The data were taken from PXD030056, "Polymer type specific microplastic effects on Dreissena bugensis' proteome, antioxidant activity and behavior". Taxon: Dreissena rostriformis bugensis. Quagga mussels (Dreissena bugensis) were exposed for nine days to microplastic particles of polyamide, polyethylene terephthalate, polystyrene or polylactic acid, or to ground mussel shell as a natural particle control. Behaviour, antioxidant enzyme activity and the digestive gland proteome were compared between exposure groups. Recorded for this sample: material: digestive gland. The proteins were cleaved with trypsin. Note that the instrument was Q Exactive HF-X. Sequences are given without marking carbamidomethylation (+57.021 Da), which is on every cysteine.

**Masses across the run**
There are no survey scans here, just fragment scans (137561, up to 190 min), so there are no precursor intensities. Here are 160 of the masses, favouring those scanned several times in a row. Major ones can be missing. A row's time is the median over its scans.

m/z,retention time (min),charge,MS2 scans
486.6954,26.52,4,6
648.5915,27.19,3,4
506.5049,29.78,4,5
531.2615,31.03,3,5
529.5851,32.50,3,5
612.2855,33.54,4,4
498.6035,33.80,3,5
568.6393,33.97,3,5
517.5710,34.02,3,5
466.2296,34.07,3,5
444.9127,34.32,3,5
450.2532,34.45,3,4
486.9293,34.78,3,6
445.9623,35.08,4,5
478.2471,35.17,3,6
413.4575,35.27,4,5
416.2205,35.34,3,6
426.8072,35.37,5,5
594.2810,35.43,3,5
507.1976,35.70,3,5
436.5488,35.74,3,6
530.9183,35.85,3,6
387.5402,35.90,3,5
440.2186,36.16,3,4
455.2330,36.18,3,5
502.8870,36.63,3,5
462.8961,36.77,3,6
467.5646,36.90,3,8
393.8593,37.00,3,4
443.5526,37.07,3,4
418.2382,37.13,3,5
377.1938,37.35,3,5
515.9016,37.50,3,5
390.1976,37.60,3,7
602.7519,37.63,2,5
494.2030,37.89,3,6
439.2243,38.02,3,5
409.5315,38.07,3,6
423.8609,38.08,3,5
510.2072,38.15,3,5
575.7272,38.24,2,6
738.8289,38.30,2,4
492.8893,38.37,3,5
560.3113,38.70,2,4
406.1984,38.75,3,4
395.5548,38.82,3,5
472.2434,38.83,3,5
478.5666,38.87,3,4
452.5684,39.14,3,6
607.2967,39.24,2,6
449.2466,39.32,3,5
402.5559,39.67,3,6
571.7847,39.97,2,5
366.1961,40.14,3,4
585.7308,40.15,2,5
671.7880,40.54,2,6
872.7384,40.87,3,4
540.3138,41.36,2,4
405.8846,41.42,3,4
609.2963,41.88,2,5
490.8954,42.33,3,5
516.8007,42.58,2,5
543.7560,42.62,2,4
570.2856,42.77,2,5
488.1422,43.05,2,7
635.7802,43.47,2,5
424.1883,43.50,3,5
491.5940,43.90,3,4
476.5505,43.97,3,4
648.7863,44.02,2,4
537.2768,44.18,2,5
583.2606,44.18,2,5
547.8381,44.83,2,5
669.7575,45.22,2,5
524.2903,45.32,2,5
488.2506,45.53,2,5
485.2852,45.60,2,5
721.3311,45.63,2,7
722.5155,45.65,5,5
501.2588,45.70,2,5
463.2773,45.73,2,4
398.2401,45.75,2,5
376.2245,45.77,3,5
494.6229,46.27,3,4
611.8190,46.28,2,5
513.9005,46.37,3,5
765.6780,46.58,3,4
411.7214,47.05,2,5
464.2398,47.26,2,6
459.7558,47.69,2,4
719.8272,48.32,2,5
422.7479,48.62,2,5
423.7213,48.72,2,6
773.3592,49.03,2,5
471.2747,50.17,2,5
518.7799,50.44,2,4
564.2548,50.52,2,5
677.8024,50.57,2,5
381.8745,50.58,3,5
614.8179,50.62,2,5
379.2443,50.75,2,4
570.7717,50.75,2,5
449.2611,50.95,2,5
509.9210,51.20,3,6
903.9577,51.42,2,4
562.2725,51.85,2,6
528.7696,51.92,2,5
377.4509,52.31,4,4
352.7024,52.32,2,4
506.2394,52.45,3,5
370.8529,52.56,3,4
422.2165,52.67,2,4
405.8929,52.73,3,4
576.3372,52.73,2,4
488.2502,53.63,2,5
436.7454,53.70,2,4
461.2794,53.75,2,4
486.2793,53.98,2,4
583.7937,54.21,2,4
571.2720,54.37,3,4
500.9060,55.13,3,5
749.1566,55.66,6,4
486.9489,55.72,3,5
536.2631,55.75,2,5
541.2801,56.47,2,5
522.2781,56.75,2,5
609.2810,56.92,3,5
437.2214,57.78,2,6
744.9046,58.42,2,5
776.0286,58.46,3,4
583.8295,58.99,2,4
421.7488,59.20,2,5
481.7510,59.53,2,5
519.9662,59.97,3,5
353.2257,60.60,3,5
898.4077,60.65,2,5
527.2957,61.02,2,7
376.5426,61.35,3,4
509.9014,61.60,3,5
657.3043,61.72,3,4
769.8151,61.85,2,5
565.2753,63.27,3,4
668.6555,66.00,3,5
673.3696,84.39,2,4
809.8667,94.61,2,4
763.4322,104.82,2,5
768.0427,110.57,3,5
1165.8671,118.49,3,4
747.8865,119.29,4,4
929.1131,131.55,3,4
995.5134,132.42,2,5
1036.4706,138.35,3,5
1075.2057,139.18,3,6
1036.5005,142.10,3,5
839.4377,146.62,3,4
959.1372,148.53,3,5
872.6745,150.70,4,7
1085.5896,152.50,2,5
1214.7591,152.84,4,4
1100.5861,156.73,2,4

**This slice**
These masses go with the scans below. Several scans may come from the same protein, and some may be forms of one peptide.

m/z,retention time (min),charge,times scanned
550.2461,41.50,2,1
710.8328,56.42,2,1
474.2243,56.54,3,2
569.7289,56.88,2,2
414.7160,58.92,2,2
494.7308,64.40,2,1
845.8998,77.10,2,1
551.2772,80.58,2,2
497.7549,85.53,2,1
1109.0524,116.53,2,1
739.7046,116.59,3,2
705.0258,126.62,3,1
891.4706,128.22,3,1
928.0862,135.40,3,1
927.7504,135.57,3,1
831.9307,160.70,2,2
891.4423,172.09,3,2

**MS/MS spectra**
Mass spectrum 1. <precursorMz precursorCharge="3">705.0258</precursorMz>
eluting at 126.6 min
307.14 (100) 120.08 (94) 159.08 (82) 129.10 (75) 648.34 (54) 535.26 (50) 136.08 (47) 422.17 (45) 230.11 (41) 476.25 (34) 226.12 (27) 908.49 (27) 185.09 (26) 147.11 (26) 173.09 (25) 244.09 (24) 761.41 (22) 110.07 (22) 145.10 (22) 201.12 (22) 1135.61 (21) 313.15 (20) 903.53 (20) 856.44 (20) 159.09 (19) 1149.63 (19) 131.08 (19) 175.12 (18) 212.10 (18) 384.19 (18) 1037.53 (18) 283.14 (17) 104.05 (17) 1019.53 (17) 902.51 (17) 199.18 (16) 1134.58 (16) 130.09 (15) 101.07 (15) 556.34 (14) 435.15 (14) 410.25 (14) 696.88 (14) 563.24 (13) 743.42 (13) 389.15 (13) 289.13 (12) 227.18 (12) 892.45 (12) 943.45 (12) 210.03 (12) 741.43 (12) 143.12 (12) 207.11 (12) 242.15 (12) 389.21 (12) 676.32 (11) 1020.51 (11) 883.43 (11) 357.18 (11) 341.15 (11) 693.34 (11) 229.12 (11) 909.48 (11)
ID: TGATAFGDDKLQFLLLDCK, very strong
Ion assignments: 101.07 = imm Q, 120.08 = imm F, 129.10 = y1-H2O, 130.09 = y1-NH3, 131.08 = a2, 145.10 = internal AT-CO, 147.11 = y1, 159.08 = b2, 173.09 = internal AT, 199.18 = internal LL-CO, 201.12 = internal LD-CO, 212.10 = b3-H2O, 227.18 = internal LL, 229.12 = internal LD, 230.11 = b3, 242.15 = internal LQ, 289.13 = y2-H2O, 307.14 = y2, 313.15 = b4-H2O, 384.19 = b5-H2O, 389.15 = internal LDC, 422.17 = y3, 435.15 = internal FGDD, 535.26 = y4, 648.34 = y5, 696.88 = y11++, 743.42 = y6-H2O, 761.41 = y6, 856.44 = y14++, 883.43 = y15-NH3++, 908.49 = y7, 1019.53 = y8-NH3, 1149.63 = y9

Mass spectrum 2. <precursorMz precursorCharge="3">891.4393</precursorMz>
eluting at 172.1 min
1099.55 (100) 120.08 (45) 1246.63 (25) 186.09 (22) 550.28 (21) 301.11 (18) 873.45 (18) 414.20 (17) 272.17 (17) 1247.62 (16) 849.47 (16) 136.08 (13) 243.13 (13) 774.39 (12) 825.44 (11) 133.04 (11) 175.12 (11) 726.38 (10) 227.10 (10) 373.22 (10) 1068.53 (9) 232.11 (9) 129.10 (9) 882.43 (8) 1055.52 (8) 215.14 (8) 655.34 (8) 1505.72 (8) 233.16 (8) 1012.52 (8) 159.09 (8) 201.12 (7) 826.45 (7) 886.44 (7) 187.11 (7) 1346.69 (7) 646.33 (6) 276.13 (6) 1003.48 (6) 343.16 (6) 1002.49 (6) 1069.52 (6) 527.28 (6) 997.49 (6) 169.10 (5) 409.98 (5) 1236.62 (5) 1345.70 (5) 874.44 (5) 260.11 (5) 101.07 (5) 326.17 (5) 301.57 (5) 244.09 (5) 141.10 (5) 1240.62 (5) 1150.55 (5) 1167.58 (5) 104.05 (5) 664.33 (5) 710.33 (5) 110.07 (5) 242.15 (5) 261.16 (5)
ID: NADIIQAVGDAVCVFPEVQCLTPR, very strong
Ion assignments: 101.07 = imm Q, 120.08 = imm F, 133.04 = imm C(cam), 175.12 = y1, 186.09 = b2, 215.14 = internal LT, 227.10 = internal PE, 232.11 = internal VC-CO, 242.15 = internal IQ, 244.09 = internal GDA, 260.11 = internal VC, 272.17 = y2, 301.11 = b3, 326.17 = internal PEV, 343.16 = internal AVGD, 373.22 = y3, 414.20 = b4, 527.28 = b5, 550.28 = y9++, 646.33 = y5, 655.34 = b6, 726.38 = b7, 774.39 = y6, 825.44 = b8, 873.45 = y7, 997.49 = b10, 1002.49 = y8, 1003.48 = y8 isotope, 1068.53 = b11, 1099.55 = y9, 1150.55 = b12-NH3, 1167.58 = b12, 1246.63 = y10, 1345.70 = y11, 1346.69 = y11 isotope, 1505.72 = y12

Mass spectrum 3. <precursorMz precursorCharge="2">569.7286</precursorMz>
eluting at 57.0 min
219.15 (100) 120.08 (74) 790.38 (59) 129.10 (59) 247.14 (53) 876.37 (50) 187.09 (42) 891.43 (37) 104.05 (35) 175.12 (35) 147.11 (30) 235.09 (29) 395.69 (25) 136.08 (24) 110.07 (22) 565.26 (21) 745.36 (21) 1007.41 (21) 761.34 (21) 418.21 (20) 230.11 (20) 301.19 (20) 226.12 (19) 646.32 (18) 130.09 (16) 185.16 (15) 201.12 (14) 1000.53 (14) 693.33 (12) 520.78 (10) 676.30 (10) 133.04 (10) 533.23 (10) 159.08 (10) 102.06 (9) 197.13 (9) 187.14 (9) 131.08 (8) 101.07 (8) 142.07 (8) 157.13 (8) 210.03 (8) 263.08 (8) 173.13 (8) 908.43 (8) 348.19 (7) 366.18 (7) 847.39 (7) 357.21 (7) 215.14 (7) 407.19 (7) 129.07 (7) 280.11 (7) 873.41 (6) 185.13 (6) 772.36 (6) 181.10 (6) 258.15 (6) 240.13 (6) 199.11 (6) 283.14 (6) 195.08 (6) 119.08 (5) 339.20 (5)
ID: no reliable match
Several fragments fit a peptide of similar m/z: FVTPQGTMEK/2 at m/z 569.29, with 147.11 = y1, 247.14 = b2, 348.19 = b3, 407.19 = y3, 565.26 = y5, 693.33 = y6, 790.38 = y7, 891.43 = y8

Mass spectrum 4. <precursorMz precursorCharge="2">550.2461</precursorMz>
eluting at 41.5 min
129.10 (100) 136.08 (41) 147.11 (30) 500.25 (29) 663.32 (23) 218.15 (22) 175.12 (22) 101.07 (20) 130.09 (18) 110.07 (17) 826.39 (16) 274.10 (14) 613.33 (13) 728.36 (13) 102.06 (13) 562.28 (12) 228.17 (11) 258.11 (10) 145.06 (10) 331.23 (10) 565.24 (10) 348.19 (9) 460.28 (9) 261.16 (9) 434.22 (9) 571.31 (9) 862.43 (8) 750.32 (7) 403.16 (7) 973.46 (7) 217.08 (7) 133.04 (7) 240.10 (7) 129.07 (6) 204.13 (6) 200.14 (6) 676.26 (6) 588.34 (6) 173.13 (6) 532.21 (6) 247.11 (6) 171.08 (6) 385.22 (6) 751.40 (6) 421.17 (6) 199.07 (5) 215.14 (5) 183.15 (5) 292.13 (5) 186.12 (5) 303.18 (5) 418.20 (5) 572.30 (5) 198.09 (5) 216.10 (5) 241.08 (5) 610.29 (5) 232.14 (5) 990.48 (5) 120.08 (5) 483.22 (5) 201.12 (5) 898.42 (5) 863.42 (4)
ID: SGEYTQMAGR, very strong
Ion assignments: 101.07 = imm Q, 102.06 = imm E, 136.08 = imm Y, 145.06 = b2, 175.12 = y1, 232.14 = y2, 274.10 = b3, 303.18 = y3, 434.22 = y4, 562.28 = y5, 663.32 = y6, 826.39 = y7

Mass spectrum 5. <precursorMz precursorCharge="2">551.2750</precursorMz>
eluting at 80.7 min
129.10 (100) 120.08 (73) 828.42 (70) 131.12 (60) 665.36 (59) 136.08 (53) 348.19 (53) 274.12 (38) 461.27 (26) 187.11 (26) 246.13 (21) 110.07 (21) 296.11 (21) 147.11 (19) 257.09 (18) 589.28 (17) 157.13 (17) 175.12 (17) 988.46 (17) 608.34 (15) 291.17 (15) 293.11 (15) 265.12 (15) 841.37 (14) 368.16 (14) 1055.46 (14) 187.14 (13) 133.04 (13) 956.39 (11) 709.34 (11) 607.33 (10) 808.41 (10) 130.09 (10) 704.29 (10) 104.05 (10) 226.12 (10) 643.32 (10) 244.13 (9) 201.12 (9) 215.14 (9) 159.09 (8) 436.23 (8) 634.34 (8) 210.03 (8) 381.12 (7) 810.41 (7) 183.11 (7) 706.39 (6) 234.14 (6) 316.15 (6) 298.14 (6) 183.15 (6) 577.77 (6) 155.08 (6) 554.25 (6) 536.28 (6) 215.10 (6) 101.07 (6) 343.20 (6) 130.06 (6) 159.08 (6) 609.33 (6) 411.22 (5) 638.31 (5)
ID: LCYGFIGGSK, very strong
Ion assignments: 120.08 = imm F, 129.10 = y1-H2O, 130.09 = y1-NH3, 133.04 = imm C(cam), 136.08 = imm Y, 147.11 = y1, 234.14 = y2, 246.13 = a2, 274.12 = b2, 291.17 = y3, 348.19 = y4, 368.16 = internal YGF, 381.12 = internal CYG, 461.27 = y5, 608.34 = y6, 665.36 = y7, 810.41 = y8-H2O, 828.42 = y8, 988.46 = y9
Another precursor seems to contribute: FKDVTLVDKVVDHDNNWR/4 at m/z 550.78, with 175.12 = y1, 589.28 = y4, 841.37 = y6, 956.39 = y7, 1055.46 = y8

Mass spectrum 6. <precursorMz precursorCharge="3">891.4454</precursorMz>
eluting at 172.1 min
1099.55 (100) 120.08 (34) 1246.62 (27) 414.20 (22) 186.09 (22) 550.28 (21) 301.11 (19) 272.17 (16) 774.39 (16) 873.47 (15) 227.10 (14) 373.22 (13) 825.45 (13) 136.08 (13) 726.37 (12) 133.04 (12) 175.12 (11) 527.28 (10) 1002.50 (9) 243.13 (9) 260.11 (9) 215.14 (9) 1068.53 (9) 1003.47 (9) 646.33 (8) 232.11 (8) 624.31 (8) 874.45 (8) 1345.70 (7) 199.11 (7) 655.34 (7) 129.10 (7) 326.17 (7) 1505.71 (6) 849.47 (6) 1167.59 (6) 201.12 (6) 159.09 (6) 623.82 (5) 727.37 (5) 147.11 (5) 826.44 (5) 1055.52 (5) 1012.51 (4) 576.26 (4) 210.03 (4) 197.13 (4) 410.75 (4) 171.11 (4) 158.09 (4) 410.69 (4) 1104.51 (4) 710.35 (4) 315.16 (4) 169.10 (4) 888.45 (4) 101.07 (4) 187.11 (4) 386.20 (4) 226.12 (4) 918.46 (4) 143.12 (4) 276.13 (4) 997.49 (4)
Same precursor as scan 2 and at about the same time. Recurring here: that scan's y6, y7, y8, y9, y9++, y10, y11 and y12.
ID: NADIIQAVGDAVCVFPEVQCLTPR, very strong
Ion assignments: 101.07 = imm Q, 120.08 = imm F, 133.04 = imm C(cam), 143.12 = internal AV-CO, 158.09 = a2, 171.11 = internal AV, 175.12 = y1, 186.09 = b2, 197.13 = internal LT-H2O, 199.11 = internal TP, 215.14 = internal LT, 227.10 = internal PE, 232.11 = internal VC-CO, 260.11 = internal VC, 272.17 = y2, 301.11 = b3, 315.16 = y5-NH3++, 326.17 = internal PEV, 373.22 = y3, 386.20 = a4, 414.20 = b4, 527.28 = b5, 550.28 = y9++, 623.82 = y10++, 646.33 = y5, 655.34 = b6, 726.37 = b7, 774.39 = y6, 825.45 = b8, 873.47 = y7, 997.49 = b10, 1002.50 = y8, 1068.53 = b11, 1099.55 = y9, 1167.59 = b12, 1246.62 = y10, 1345.70 = y11, 1505.71 = y12

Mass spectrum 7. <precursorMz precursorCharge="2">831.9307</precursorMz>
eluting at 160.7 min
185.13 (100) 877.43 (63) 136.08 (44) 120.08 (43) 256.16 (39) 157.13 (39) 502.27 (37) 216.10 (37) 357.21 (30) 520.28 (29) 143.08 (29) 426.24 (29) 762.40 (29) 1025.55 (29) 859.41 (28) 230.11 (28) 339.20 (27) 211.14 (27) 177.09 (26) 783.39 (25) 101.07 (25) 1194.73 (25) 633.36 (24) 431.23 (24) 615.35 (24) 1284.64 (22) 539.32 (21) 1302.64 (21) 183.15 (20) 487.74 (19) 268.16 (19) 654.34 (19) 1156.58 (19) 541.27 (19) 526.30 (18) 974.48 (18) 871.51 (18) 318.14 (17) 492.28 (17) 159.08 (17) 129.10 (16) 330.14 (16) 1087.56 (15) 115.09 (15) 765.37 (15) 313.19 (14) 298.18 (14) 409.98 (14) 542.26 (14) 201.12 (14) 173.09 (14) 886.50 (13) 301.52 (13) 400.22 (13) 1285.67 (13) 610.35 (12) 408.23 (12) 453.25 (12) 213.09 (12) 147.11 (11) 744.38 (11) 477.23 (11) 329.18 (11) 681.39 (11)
ID: ALATYLEDPLSQIAAS, very strong
Ion assignments: 101.07 = imm Q, 115.09 = internal AA-CO, 136.08 = imm Y, 143.08 = internal AA, 157.13 = a2, 159.08 = y2-H2O, 173.09 = internal AT, 177.09 = y2, 183.15 = internal PL-CO, 185.13 = b2, 201.12 = internal LS, 211.14 = internal PL, 213.09 = internal DP, 216.10 = internal SQ, 230.11 = y3-H2O, 256.16 = b3, 298.18 = internal PLS, 313.19 = internal QIA, 329.18 = internal LSQ, 339.20 = b4-H2O, 357.21 = b4, 400.22 = internal SQIA, 426.24 = internal PLSQ, 492.28 = a5, 502.27 = b5-H2O, 520.28 = b5, 539.32 = internal PLSQI, 610.35 = internal PLSQIA, 615.35 = b6-H2O, 633.36 = b6, 744.38 = b7-H2O, 762.40 = b7, 859.41 = b8-H2O, 877.43 = b8, 974.48 = b9, 1087.56 = b10, 1156.58 = b11-H2O, 1284.64 = b12-H2O, 1302.64 = b12

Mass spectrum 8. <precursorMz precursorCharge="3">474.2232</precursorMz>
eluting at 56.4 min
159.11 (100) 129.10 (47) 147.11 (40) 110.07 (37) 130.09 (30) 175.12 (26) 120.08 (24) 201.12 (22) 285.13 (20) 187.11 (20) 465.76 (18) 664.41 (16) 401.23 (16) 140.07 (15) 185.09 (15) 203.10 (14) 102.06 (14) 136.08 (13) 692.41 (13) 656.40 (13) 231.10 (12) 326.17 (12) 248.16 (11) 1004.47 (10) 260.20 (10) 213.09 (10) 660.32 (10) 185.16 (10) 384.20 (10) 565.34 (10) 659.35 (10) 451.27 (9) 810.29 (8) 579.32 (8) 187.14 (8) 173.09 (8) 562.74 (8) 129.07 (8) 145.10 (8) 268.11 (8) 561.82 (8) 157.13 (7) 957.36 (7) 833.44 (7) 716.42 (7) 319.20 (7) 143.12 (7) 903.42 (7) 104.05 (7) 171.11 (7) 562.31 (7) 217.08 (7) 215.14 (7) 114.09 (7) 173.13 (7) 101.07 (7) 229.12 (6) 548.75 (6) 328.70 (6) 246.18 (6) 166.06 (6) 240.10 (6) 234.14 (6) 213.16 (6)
ID: SVETTDEHDFIK, very strong
Ion assignments: 102.06 = imm E, 110.07 = imm H, 120.08 = imm F, 129.10 = y1-H2O, 130.09 = y1-NH3, 147.11 = y1, 159.11 = a2, 187.11 = b2, 260.20 = y2, 659.35 = y5, 903.42 = y7, 1004.47 = y8

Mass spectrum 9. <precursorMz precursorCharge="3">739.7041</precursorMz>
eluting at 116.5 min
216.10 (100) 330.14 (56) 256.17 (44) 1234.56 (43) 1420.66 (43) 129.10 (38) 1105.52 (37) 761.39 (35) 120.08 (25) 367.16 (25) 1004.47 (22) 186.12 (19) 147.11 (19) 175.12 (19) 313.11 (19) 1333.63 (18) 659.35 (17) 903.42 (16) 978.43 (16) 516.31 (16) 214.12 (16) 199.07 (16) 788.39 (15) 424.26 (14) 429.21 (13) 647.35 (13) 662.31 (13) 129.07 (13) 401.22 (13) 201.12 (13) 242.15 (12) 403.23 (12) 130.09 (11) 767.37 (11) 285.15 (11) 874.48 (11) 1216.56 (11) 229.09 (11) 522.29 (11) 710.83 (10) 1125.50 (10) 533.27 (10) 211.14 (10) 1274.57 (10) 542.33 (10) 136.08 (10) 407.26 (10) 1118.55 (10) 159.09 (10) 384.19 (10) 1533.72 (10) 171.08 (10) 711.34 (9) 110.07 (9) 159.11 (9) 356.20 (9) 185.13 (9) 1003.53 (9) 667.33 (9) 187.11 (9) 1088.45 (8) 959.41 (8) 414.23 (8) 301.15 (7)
Compared with scan 8, the neutral mass is about 796.44 Da heavier. Recurring here: that scan's y1, y5, y7 and y8.
ID: TNNVAALLSVETTDEHDFIK, very strong
Ion assignments: 110.07 = imm H, 120.08 = imm F, 129.10 = y1-H2O, 130.09 = y1-NH3, 147.11 = y1, 159.11 = internal SV-CO, 185.13 = internal AL, 186.12 = internal NV-CO, 187.11 = internal SV, 199.07 = b2-NH3, 201.12 = internal LS, 214.12 = internal NV, 216.10 = b2, 229.09 = internal NN, 242.15 = internal VAA, 256.17 = internal AAL, 285.15 = internal NVA, 313.11 = b3-NH3, 330.14 = b3, 401.22 = a4, 407.26 = y3, 429.21 = b4, 522.29 = y4, 659.35 = y5, 710.83 = y12++, 767.37 = y13++, 788.39 = y6, 903.42 = y7, 1004.47 = y8, 1105.52 = y9, 1234.56 = y10, 1333.63 = y11, 1420.66 = y12

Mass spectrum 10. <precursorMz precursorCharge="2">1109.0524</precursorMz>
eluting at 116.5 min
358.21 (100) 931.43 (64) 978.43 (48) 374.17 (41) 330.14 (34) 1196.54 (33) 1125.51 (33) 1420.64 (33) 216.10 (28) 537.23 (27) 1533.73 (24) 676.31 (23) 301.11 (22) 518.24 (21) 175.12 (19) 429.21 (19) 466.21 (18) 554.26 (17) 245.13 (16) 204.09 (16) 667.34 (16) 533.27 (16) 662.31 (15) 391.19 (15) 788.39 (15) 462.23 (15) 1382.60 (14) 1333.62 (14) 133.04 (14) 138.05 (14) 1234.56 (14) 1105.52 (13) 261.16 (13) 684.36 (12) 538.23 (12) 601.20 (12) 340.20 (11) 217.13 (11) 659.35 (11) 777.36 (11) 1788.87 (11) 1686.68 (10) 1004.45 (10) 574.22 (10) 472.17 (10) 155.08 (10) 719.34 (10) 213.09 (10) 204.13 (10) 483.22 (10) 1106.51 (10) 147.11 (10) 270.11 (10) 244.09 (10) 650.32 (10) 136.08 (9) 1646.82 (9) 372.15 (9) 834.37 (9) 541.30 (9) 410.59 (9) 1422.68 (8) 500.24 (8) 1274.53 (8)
The same neutral mass as scan 9, in a different charge state and at about the same time. Recurring here: that scan's y1, y5, y6, y8, y9, y10, y11 and y12.
ID: TNNVAALLSVETTDEHDFIK, very strong
Ion assignments: 147.11 = y1, 216.10 = b2, 330.14 = b3, 429.21 = b4, 483.22 = b5-NH3, 500.24 = b5, 554.26 = b6-NH3, 659.35 = y5, 667.34 = b7-NH3, 684.36 = b7, 788.39 = y6, 1004.45 = y8, 1105.52 = y9, 1234.56 = y10, 1333.62 = y11, 1420.64 = y12, 1533.73 = y13, 1646.82 = y14, 1788.87 = y16
Another precursor seems to contribute: SLPFEYINDDYCDCPDGSDEPGTSACPGGK/3 at m/z 1108.44, with 204.13 = y2, 261.16 = y3, 358.21 = y4, 518.24 = y5, 676.31 = y7, 834.37 = y9, 931.43 = y10

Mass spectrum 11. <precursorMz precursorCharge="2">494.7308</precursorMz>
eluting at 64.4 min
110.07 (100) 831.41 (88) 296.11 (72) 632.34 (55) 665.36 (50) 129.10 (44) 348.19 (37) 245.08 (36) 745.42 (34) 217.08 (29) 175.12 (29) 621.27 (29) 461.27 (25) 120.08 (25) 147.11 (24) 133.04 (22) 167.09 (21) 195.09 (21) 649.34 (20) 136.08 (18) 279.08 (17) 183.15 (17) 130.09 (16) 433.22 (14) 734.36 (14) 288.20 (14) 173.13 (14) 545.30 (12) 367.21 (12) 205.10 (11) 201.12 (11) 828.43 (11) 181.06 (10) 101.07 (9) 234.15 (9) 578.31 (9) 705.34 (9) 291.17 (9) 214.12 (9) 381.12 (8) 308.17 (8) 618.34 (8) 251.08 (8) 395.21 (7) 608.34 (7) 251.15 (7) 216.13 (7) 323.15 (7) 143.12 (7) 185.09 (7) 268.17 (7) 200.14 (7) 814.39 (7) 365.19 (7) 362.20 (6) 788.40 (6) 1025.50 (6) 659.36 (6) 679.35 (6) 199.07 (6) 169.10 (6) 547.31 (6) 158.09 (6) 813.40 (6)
Relative to scan 5, this peptide measures about 113.09 Da lighter. Recurring here: scan 5's y1, y2, y3, y4, y5, y6, y7 and y8.
ID: CYGFIGGSK, very strong
Ion assignments: 120.08 = imm F, 129.10 = y1-H2O, 130.09 = y1-NH3, 133.04 = a1, 136.08 = imm Y, 147.11 = y1, 216.13 = y2-H2O, 234.15 = y2, 291.17 = y3, 296.11 = a2, 348.19 = y4, 381.12 = b3, 461.27 = y5, 608.34 = y6, 665.36 = y7, 828.43 = y8

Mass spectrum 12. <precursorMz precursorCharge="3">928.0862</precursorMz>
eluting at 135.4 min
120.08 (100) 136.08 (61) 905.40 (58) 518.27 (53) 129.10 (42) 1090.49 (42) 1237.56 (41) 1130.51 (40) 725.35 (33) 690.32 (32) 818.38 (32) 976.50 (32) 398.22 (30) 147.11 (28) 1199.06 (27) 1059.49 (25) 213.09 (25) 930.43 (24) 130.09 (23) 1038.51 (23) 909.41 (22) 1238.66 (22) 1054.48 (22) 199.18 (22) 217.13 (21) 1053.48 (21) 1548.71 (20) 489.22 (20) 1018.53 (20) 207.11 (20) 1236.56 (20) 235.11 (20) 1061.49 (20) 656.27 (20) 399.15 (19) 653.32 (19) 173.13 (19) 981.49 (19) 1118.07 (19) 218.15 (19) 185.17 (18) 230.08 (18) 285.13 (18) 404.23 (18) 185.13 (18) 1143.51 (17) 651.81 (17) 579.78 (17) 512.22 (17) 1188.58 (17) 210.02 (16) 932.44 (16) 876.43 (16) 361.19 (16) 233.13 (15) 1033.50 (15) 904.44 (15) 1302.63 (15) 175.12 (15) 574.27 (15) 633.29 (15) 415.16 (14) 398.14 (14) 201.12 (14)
ID: FHIPSDQNNPDADTVAEFYDQVMK at M+1, strong
Ion assignments: 120.08 = imm F, 129.10 = y1-H2O, 130.09 = y1-NH3, 136.08 = imm Y, 147.11 = y1, 285.13 = b2, 398.22 = b3, 399.15 = internal PDAD, 930.43 = y7, 1053.48 = b9, 1054.48 = b9 isotope, 1059.49 = y8, 1130.51 = y9

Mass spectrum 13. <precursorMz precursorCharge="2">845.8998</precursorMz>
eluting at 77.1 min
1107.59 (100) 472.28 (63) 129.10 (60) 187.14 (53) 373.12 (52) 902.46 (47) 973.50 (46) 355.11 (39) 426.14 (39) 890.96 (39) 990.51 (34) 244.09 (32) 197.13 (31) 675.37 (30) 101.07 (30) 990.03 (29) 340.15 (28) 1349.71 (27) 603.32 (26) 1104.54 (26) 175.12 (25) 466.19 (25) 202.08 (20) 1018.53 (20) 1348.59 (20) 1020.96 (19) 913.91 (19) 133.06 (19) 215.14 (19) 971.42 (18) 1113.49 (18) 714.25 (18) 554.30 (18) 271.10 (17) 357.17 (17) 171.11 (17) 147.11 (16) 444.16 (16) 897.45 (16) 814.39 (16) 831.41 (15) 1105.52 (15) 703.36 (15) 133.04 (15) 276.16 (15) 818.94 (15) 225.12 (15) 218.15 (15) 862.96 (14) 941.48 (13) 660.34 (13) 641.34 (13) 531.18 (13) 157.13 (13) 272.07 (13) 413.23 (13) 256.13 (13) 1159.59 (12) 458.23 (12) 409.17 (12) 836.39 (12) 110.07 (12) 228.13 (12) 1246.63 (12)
ID: NSDQSGSAELVMPVEK, moderate
Ion assignments: 101.07 = imm Q, 129.10 = y1-H2O, 147.11 = y1, 202.08 = b2, 472.28 = y4, 603.32 = y5, 1159.59 = y11, 1246.63 = y12

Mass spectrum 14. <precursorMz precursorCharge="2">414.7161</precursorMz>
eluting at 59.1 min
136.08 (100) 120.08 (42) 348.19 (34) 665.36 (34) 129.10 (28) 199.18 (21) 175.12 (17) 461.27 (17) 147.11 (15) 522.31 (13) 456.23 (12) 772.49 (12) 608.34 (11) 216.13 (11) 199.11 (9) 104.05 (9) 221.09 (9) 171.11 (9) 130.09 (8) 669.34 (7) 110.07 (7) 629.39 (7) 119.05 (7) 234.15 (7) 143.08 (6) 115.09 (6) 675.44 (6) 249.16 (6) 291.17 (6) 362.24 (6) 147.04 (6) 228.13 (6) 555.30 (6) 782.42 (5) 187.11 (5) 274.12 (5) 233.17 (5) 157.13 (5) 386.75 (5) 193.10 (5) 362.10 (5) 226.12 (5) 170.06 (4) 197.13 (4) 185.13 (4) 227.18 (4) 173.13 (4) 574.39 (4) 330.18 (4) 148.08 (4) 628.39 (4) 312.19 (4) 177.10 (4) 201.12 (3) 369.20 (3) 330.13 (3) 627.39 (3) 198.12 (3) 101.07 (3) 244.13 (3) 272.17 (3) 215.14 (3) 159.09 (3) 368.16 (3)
Relative to scan 11, the neutral mass is about 160.03 Da lighter. Shared peaks include scan 11's y1, y2, y3, y4, y5, y6 and y7. Shifted by that mass: that scan's b3 to 221.09 (b2 here).
ID: YGFIGGSK, very strong
Ion assignments: 120.08 = imm F, 129.10 = y1-H2O, 130.09 = y1-NH3, 136.08 = imm Y, 147.11 = y1, 171.11 = internal IG, 193.10 = a2, 216.13 = y2-H2O, 221.09 = b2, 228.13 = internal IGG, 234.15 = y2, 291.17 = y3, 330.18 = y4-H2O, 348.19 = y4, 368.16 = b3, 461.27 = y5, 608.34 = y6, 665.36 = y7

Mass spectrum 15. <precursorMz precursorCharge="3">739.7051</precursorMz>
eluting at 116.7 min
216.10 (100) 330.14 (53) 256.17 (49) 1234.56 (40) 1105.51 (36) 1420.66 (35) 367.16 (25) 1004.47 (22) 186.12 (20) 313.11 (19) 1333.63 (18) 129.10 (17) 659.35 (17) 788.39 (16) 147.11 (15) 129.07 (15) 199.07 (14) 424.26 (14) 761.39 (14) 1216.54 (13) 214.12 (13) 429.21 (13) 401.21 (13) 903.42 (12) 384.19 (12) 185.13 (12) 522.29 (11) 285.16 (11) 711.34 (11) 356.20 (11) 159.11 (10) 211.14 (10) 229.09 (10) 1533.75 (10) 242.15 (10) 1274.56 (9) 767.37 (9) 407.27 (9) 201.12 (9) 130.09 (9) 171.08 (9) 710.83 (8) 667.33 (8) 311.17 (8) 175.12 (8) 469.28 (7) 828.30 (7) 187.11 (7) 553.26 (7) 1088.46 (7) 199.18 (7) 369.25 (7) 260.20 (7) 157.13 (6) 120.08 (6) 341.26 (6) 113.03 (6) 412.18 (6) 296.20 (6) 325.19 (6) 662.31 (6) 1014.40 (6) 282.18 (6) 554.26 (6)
The same precursor as scan 9 and at about the same time. The peaks in common include scan 9's y7, y8, y9, y10, y11, y12, y12++ and y13++.
ID: TNNVAALLSVETTDEHDFIK, very strong
Ion assignments: 120.08 = imm F, 129.10 = y1-H2O, 130.09 = y1-NH3, 147.11 = y1, 157.13 = internal AL-CO, 159.11 = internal SV-CO, 185.13 = internal AL, 186.12 = internal NV-CO, 187.11 = internal SV, 199.07 = b2-NH3, 201.12 = internal LS, 214.12 = internal NV, 216.10 = b2, 229.09 = internal NN, 242.15 = internal VAA, 256.17 = internal AAL, 260.20 = y2, 285.16 = internal NVA, 313.11 = b3-NH3, 330.14 = b3, 356.20 = internal NVAA, 369.25 = internal AALL, 401.21 = a4, 407.27 = y3, 412.18 = b4-NH3, 429.21 = b4, 522.29 = y4, 553.26 = y9++, 554.26 = b6-NH3, 659.35 = y5, 710.83 = y12++, 711.34 = y12++ isotope, 767.37 = y13++, 788.39 = y6, 903.42 = y7, 1004.47 = y8, 1105.51 = y9, 1216.54 = y10-H2O, 1234.56 = y10, 1333.63 = y11, 1420.66 = y12, 1533.75 = y13

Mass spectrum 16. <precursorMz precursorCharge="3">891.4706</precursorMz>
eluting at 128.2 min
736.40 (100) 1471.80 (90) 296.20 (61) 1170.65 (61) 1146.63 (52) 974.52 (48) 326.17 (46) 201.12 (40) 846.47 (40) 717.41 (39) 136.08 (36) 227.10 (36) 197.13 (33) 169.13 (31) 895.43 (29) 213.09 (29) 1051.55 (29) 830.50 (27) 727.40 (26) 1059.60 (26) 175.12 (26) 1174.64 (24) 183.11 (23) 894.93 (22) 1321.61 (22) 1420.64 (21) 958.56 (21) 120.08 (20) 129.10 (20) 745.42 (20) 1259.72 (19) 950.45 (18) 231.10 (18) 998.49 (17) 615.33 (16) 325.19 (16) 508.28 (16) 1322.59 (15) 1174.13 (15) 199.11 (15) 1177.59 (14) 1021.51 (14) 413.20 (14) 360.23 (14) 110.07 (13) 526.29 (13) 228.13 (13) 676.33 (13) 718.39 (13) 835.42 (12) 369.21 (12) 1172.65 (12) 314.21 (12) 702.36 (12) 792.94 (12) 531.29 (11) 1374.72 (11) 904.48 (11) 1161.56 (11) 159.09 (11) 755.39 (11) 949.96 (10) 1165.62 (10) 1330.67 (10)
ID: VPEPLNLLHTDLCPVQTTIQVER, strong
Ion assignments: 110.07 = imm H, 169.13 = a2, 175.12 = y1, 197.13 = b2, 325.19 = internal PLN, 326.17 = b3, 531.29 = y4, 615.33 = b11++, 727.40 = y6-H2O, 745.42 = y6, 846.47 = y7, 974.52 = y8, 1165.62 = y20-NH3++, 1170.65 = y10, 1174.13 = y20++, 1174.64 = y20++ isotope, 1330.67 = y11

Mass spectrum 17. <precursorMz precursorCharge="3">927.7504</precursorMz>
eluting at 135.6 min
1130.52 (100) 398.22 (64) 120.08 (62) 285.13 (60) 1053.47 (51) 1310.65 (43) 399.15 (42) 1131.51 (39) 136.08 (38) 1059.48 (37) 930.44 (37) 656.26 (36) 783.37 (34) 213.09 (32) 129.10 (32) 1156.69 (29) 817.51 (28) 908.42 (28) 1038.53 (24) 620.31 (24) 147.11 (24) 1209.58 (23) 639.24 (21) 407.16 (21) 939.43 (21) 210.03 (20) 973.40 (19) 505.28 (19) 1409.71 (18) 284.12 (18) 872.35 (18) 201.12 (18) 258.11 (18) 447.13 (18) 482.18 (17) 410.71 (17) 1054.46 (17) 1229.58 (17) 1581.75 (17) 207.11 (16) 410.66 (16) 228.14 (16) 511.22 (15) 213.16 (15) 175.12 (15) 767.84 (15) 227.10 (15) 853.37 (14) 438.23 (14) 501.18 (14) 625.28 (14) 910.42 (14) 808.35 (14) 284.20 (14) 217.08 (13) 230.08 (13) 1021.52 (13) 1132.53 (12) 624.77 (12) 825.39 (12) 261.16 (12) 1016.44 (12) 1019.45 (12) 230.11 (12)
ID: FHIPSDQNNPDADTVAEFYDQVMK, very strong
Ion assignments: 120.08 = imm F, 129.10 = y1-H2O, 136.08 = imm Y, 147.11 = y1, 201.12 = internal TV, 213.09 = internal PD, 217.08 = internal DT, 228.14 = internal QV, 284.12 = internal PDA, 285.13 = b2, 398.22 = b3, 399.15 = internal PDAD, 407.16 = internal YDQ, 505.28 = y4, 511.22 = internal AEFY, 620.31 = y5, 624.77 = b11-NH3++, 656.26 = internal PSDQNN, 767.84 = b14-H2O++, 783.37 = y6, 808.35 = b7-NH3, 825.39 = b7, 853.37 = b16-NH3++, 930.44 = y7, 939.43 = b8, 1053.47 = b9, 1059.48 = y8, 1130.52 = y9, 1229.58 = y10

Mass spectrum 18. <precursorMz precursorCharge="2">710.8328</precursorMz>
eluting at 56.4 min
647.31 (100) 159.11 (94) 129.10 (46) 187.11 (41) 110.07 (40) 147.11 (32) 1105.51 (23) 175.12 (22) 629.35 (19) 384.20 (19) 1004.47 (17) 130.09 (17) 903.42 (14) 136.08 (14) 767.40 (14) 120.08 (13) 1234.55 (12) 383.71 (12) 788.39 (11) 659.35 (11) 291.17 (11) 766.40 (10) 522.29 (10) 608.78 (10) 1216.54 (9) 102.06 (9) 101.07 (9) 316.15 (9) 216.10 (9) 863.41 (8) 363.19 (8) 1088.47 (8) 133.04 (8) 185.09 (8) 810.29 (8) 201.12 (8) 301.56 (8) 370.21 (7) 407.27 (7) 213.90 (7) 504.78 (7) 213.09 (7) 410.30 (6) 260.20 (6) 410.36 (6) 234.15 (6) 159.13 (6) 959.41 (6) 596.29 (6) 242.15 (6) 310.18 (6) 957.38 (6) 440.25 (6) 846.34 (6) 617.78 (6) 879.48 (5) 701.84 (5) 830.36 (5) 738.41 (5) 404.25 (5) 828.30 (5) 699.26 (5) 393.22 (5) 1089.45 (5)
Same neutral mass as scan 8, in a different charge state and at about the same time. The peaks in common include scan 8's b2, y1, y2, y5, y7 and y8.
ID: SVETTDEHDFIK, very strong
Ion assignments: 102.06 = imm E, 110.07 = imm H, 120.08 = imm F, 129.10 = y1-H2O, 130.09 = y1-NH3, 147.11 = y1, 159.11 = a2, 187.11 = b2, 260.20 = y2, 316.15 = b3, 407.27 = y3, 522.29 = y4, 608.78 = y10-H2O++, 617.78 = y10++, 659.35 = y5, 701.84 = parent-H2O++, 788.39 = y6, 903.42 = y7, 1004.47 = y8, 1105.51 = y9, 1216.54 = y10-H2O, 1234.55 = y10

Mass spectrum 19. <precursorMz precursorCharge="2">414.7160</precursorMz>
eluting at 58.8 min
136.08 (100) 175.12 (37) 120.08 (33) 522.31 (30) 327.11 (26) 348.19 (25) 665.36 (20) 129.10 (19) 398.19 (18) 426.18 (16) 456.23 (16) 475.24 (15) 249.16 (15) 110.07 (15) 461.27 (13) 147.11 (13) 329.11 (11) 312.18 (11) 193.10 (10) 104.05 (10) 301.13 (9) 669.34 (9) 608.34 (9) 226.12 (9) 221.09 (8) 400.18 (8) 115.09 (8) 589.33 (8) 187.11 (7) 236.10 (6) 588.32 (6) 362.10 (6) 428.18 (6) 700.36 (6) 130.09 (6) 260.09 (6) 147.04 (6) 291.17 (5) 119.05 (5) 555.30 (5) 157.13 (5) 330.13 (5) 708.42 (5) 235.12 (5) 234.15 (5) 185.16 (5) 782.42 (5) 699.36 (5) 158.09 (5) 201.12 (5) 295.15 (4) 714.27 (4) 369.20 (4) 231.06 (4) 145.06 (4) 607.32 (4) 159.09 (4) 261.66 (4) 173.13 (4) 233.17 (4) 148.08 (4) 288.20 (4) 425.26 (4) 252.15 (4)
The same precursor as scan 14 and at about the same time. The peaks in common include scan 14's b2, y1, y2, y3, y4, y5, y6 and y7.
ID: YGFIGGSK, very strong
Ion assignments: 120.08 = imm F, 129.10 = y1-H2O, 130.09 = y1-NH3, 136.08 = imm Y, 147.11 = y1, 193.10 = a2, 221.09 = b2, 234.15 = y2, 291.17 = y3, 348.19 = y4, 461.27 = y5, 608.34 = y6, 665.36 = y7

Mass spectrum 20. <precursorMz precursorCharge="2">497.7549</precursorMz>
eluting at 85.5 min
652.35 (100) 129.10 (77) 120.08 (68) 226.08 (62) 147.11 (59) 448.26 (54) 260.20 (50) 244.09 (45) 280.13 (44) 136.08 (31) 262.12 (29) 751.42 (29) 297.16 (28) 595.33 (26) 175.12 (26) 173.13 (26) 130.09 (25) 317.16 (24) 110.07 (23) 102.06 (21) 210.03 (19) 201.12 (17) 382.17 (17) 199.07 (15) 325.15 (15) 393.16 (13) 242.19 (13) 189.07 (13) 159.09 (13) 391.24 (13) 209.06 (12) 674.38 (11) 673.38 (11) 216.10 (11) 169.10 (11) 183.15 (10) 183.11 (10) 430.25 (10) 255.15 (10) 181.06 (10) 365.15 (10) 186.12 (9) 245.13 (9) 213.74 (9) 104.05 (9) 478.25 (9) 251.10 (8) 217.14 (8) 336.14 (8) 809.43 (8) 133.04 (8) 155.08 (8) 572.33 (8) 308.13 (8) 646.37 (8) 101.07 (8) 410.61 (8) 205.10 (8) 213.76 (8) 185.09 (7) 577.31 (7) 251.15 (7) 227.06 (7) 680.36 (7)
ID: ENVGFGMLK, very strong
Ion assignments: 102.06 = a1, 104.05 = imm M, 120.08 = imm F, 129.10 = y1-H2O, 130.09 = y1-NH3, 147.11 = y1, 189.07 = internal GM, 205.10 = internal GF, 216.10 = a2, 226.08 = b2-H2O, 227.06 = b2-NH3, 242.19 = y2-H2O, 244.09 = b2, 260.20 = y2, 262.12 = internal GFG, 325.15 = b3-H2O, 336.14 = internal FGM, 382.17 = b4-H2O, 391.24 = y3, 393.16 = internal GFGM, 430.25 = y4-H2O, 448.26 = y4, 595.33 = y5, 652.35 = y6, 751.42 = y7

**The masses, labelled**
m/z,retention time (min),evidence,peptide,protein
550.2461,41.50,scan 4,SGEYTQMAGR,Helicase SKI2W (A0A9D4FDG6)
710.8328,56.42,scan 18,SVETTDEHDFIK,C-type lectin domain-containing protein (A0A9D3YW29)
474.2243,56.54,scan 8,SVETTDEHDFIK,C-type lectin domain-containing protein (A0A9D3YW29)
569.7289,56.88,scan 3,unassigned,-
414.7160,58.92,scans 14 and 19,YGFIGGSK,C-type lectin domain-containing protein (A0A9D3YW29)
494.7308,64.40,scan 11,CYGFIGGSK,C-type lectin domain-containing protein (A0A9D3YW29)
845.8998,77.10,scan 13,NSDQSGSAELVMPVEK (uncertain),"Helicase SKI2W (A0A9D4FDG6), if the peptide is right"
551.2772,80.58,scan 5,LCYGFIGGSK,C-type lectin domain-containing protein (A0A9D3YW29)
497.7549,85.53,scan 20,ENVGFGMLK,Roadblock/LAMTOR2 domain-containing protein (A0A9D4RD33)
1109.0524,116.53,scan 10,TNNVAALLSVETTDEHDFIK,C-type lectin domain-containing protein (A0A9D3YW29)
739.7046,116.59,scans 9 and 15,TNNVAALLSVETTDEHDFIK,C-type lectin domain-containing protein (A0A9D3YW29)
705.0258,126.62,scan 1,TGATAFGDDKLQFLLLDCK,Roadblock/LAMTOR2 domain-containing protein (A0A9D4RD33)
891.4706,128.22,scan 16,VPEPLNLLHTDLCPVQTTIQVER,Helicase SKI2W (A0A9D4FDG6)
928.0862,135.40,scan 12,FHIPSDQNNPDADTVAEFYDQVMK at M+1,FACT complex subunit SSRP1 (A0A9D4N7F8)
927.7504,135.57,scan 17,FHIPSDQNNPDADTVAEFYDQVMK,FACT complex subunit SSRP1 (A0A9D4N7F8)
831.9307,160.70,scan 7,ALATYLEDPLSQIAAS,Roadblock/LAMTOR2 domain-containing protein (A0A9D4RD33)
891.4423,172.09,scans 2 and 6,NADIIQAVGDAVCVFPEVQCLTPR,FACT complex subunit SSRP1 (A0A9D4N7F8)

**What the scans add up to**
- Scans 1, 7 and 20: 3 peptides of Roadblock/LAMTOR2 domain-containing protein (DPMN_026030, A0A9D4RD33, Dreissena polymorpha). These scans cover residues 59-77, 97-105 and 110-125 of its 125 residues.
- Scans 2, 6, 12 and 17: 2 peptides of FACT complex subunit SSRP1 (DPMN_015261, A0A9D4N7F8, Dreissena polymorpha). These scans cover residues 165-212 of its 779 residues.
- Scans 4 and 16: 2 peptides of Helicase SKI2W (DPMN_150520, A0A9D4FDG6, Dreissena polymorpha). These scans cover residues 60-82 and 680-689 of its 1136 residues. Scan 13 may belong here too.
- Scans 5, 8, 9, 10, 11, 14, 15, 18 and 19: 5 peptides of C-type lectin domain-containing protein (DPMN_067603, A0A9D3YW29, Dreissena polymorpha). These scans cover residues 122-141 and 556-565 of its 848 residues.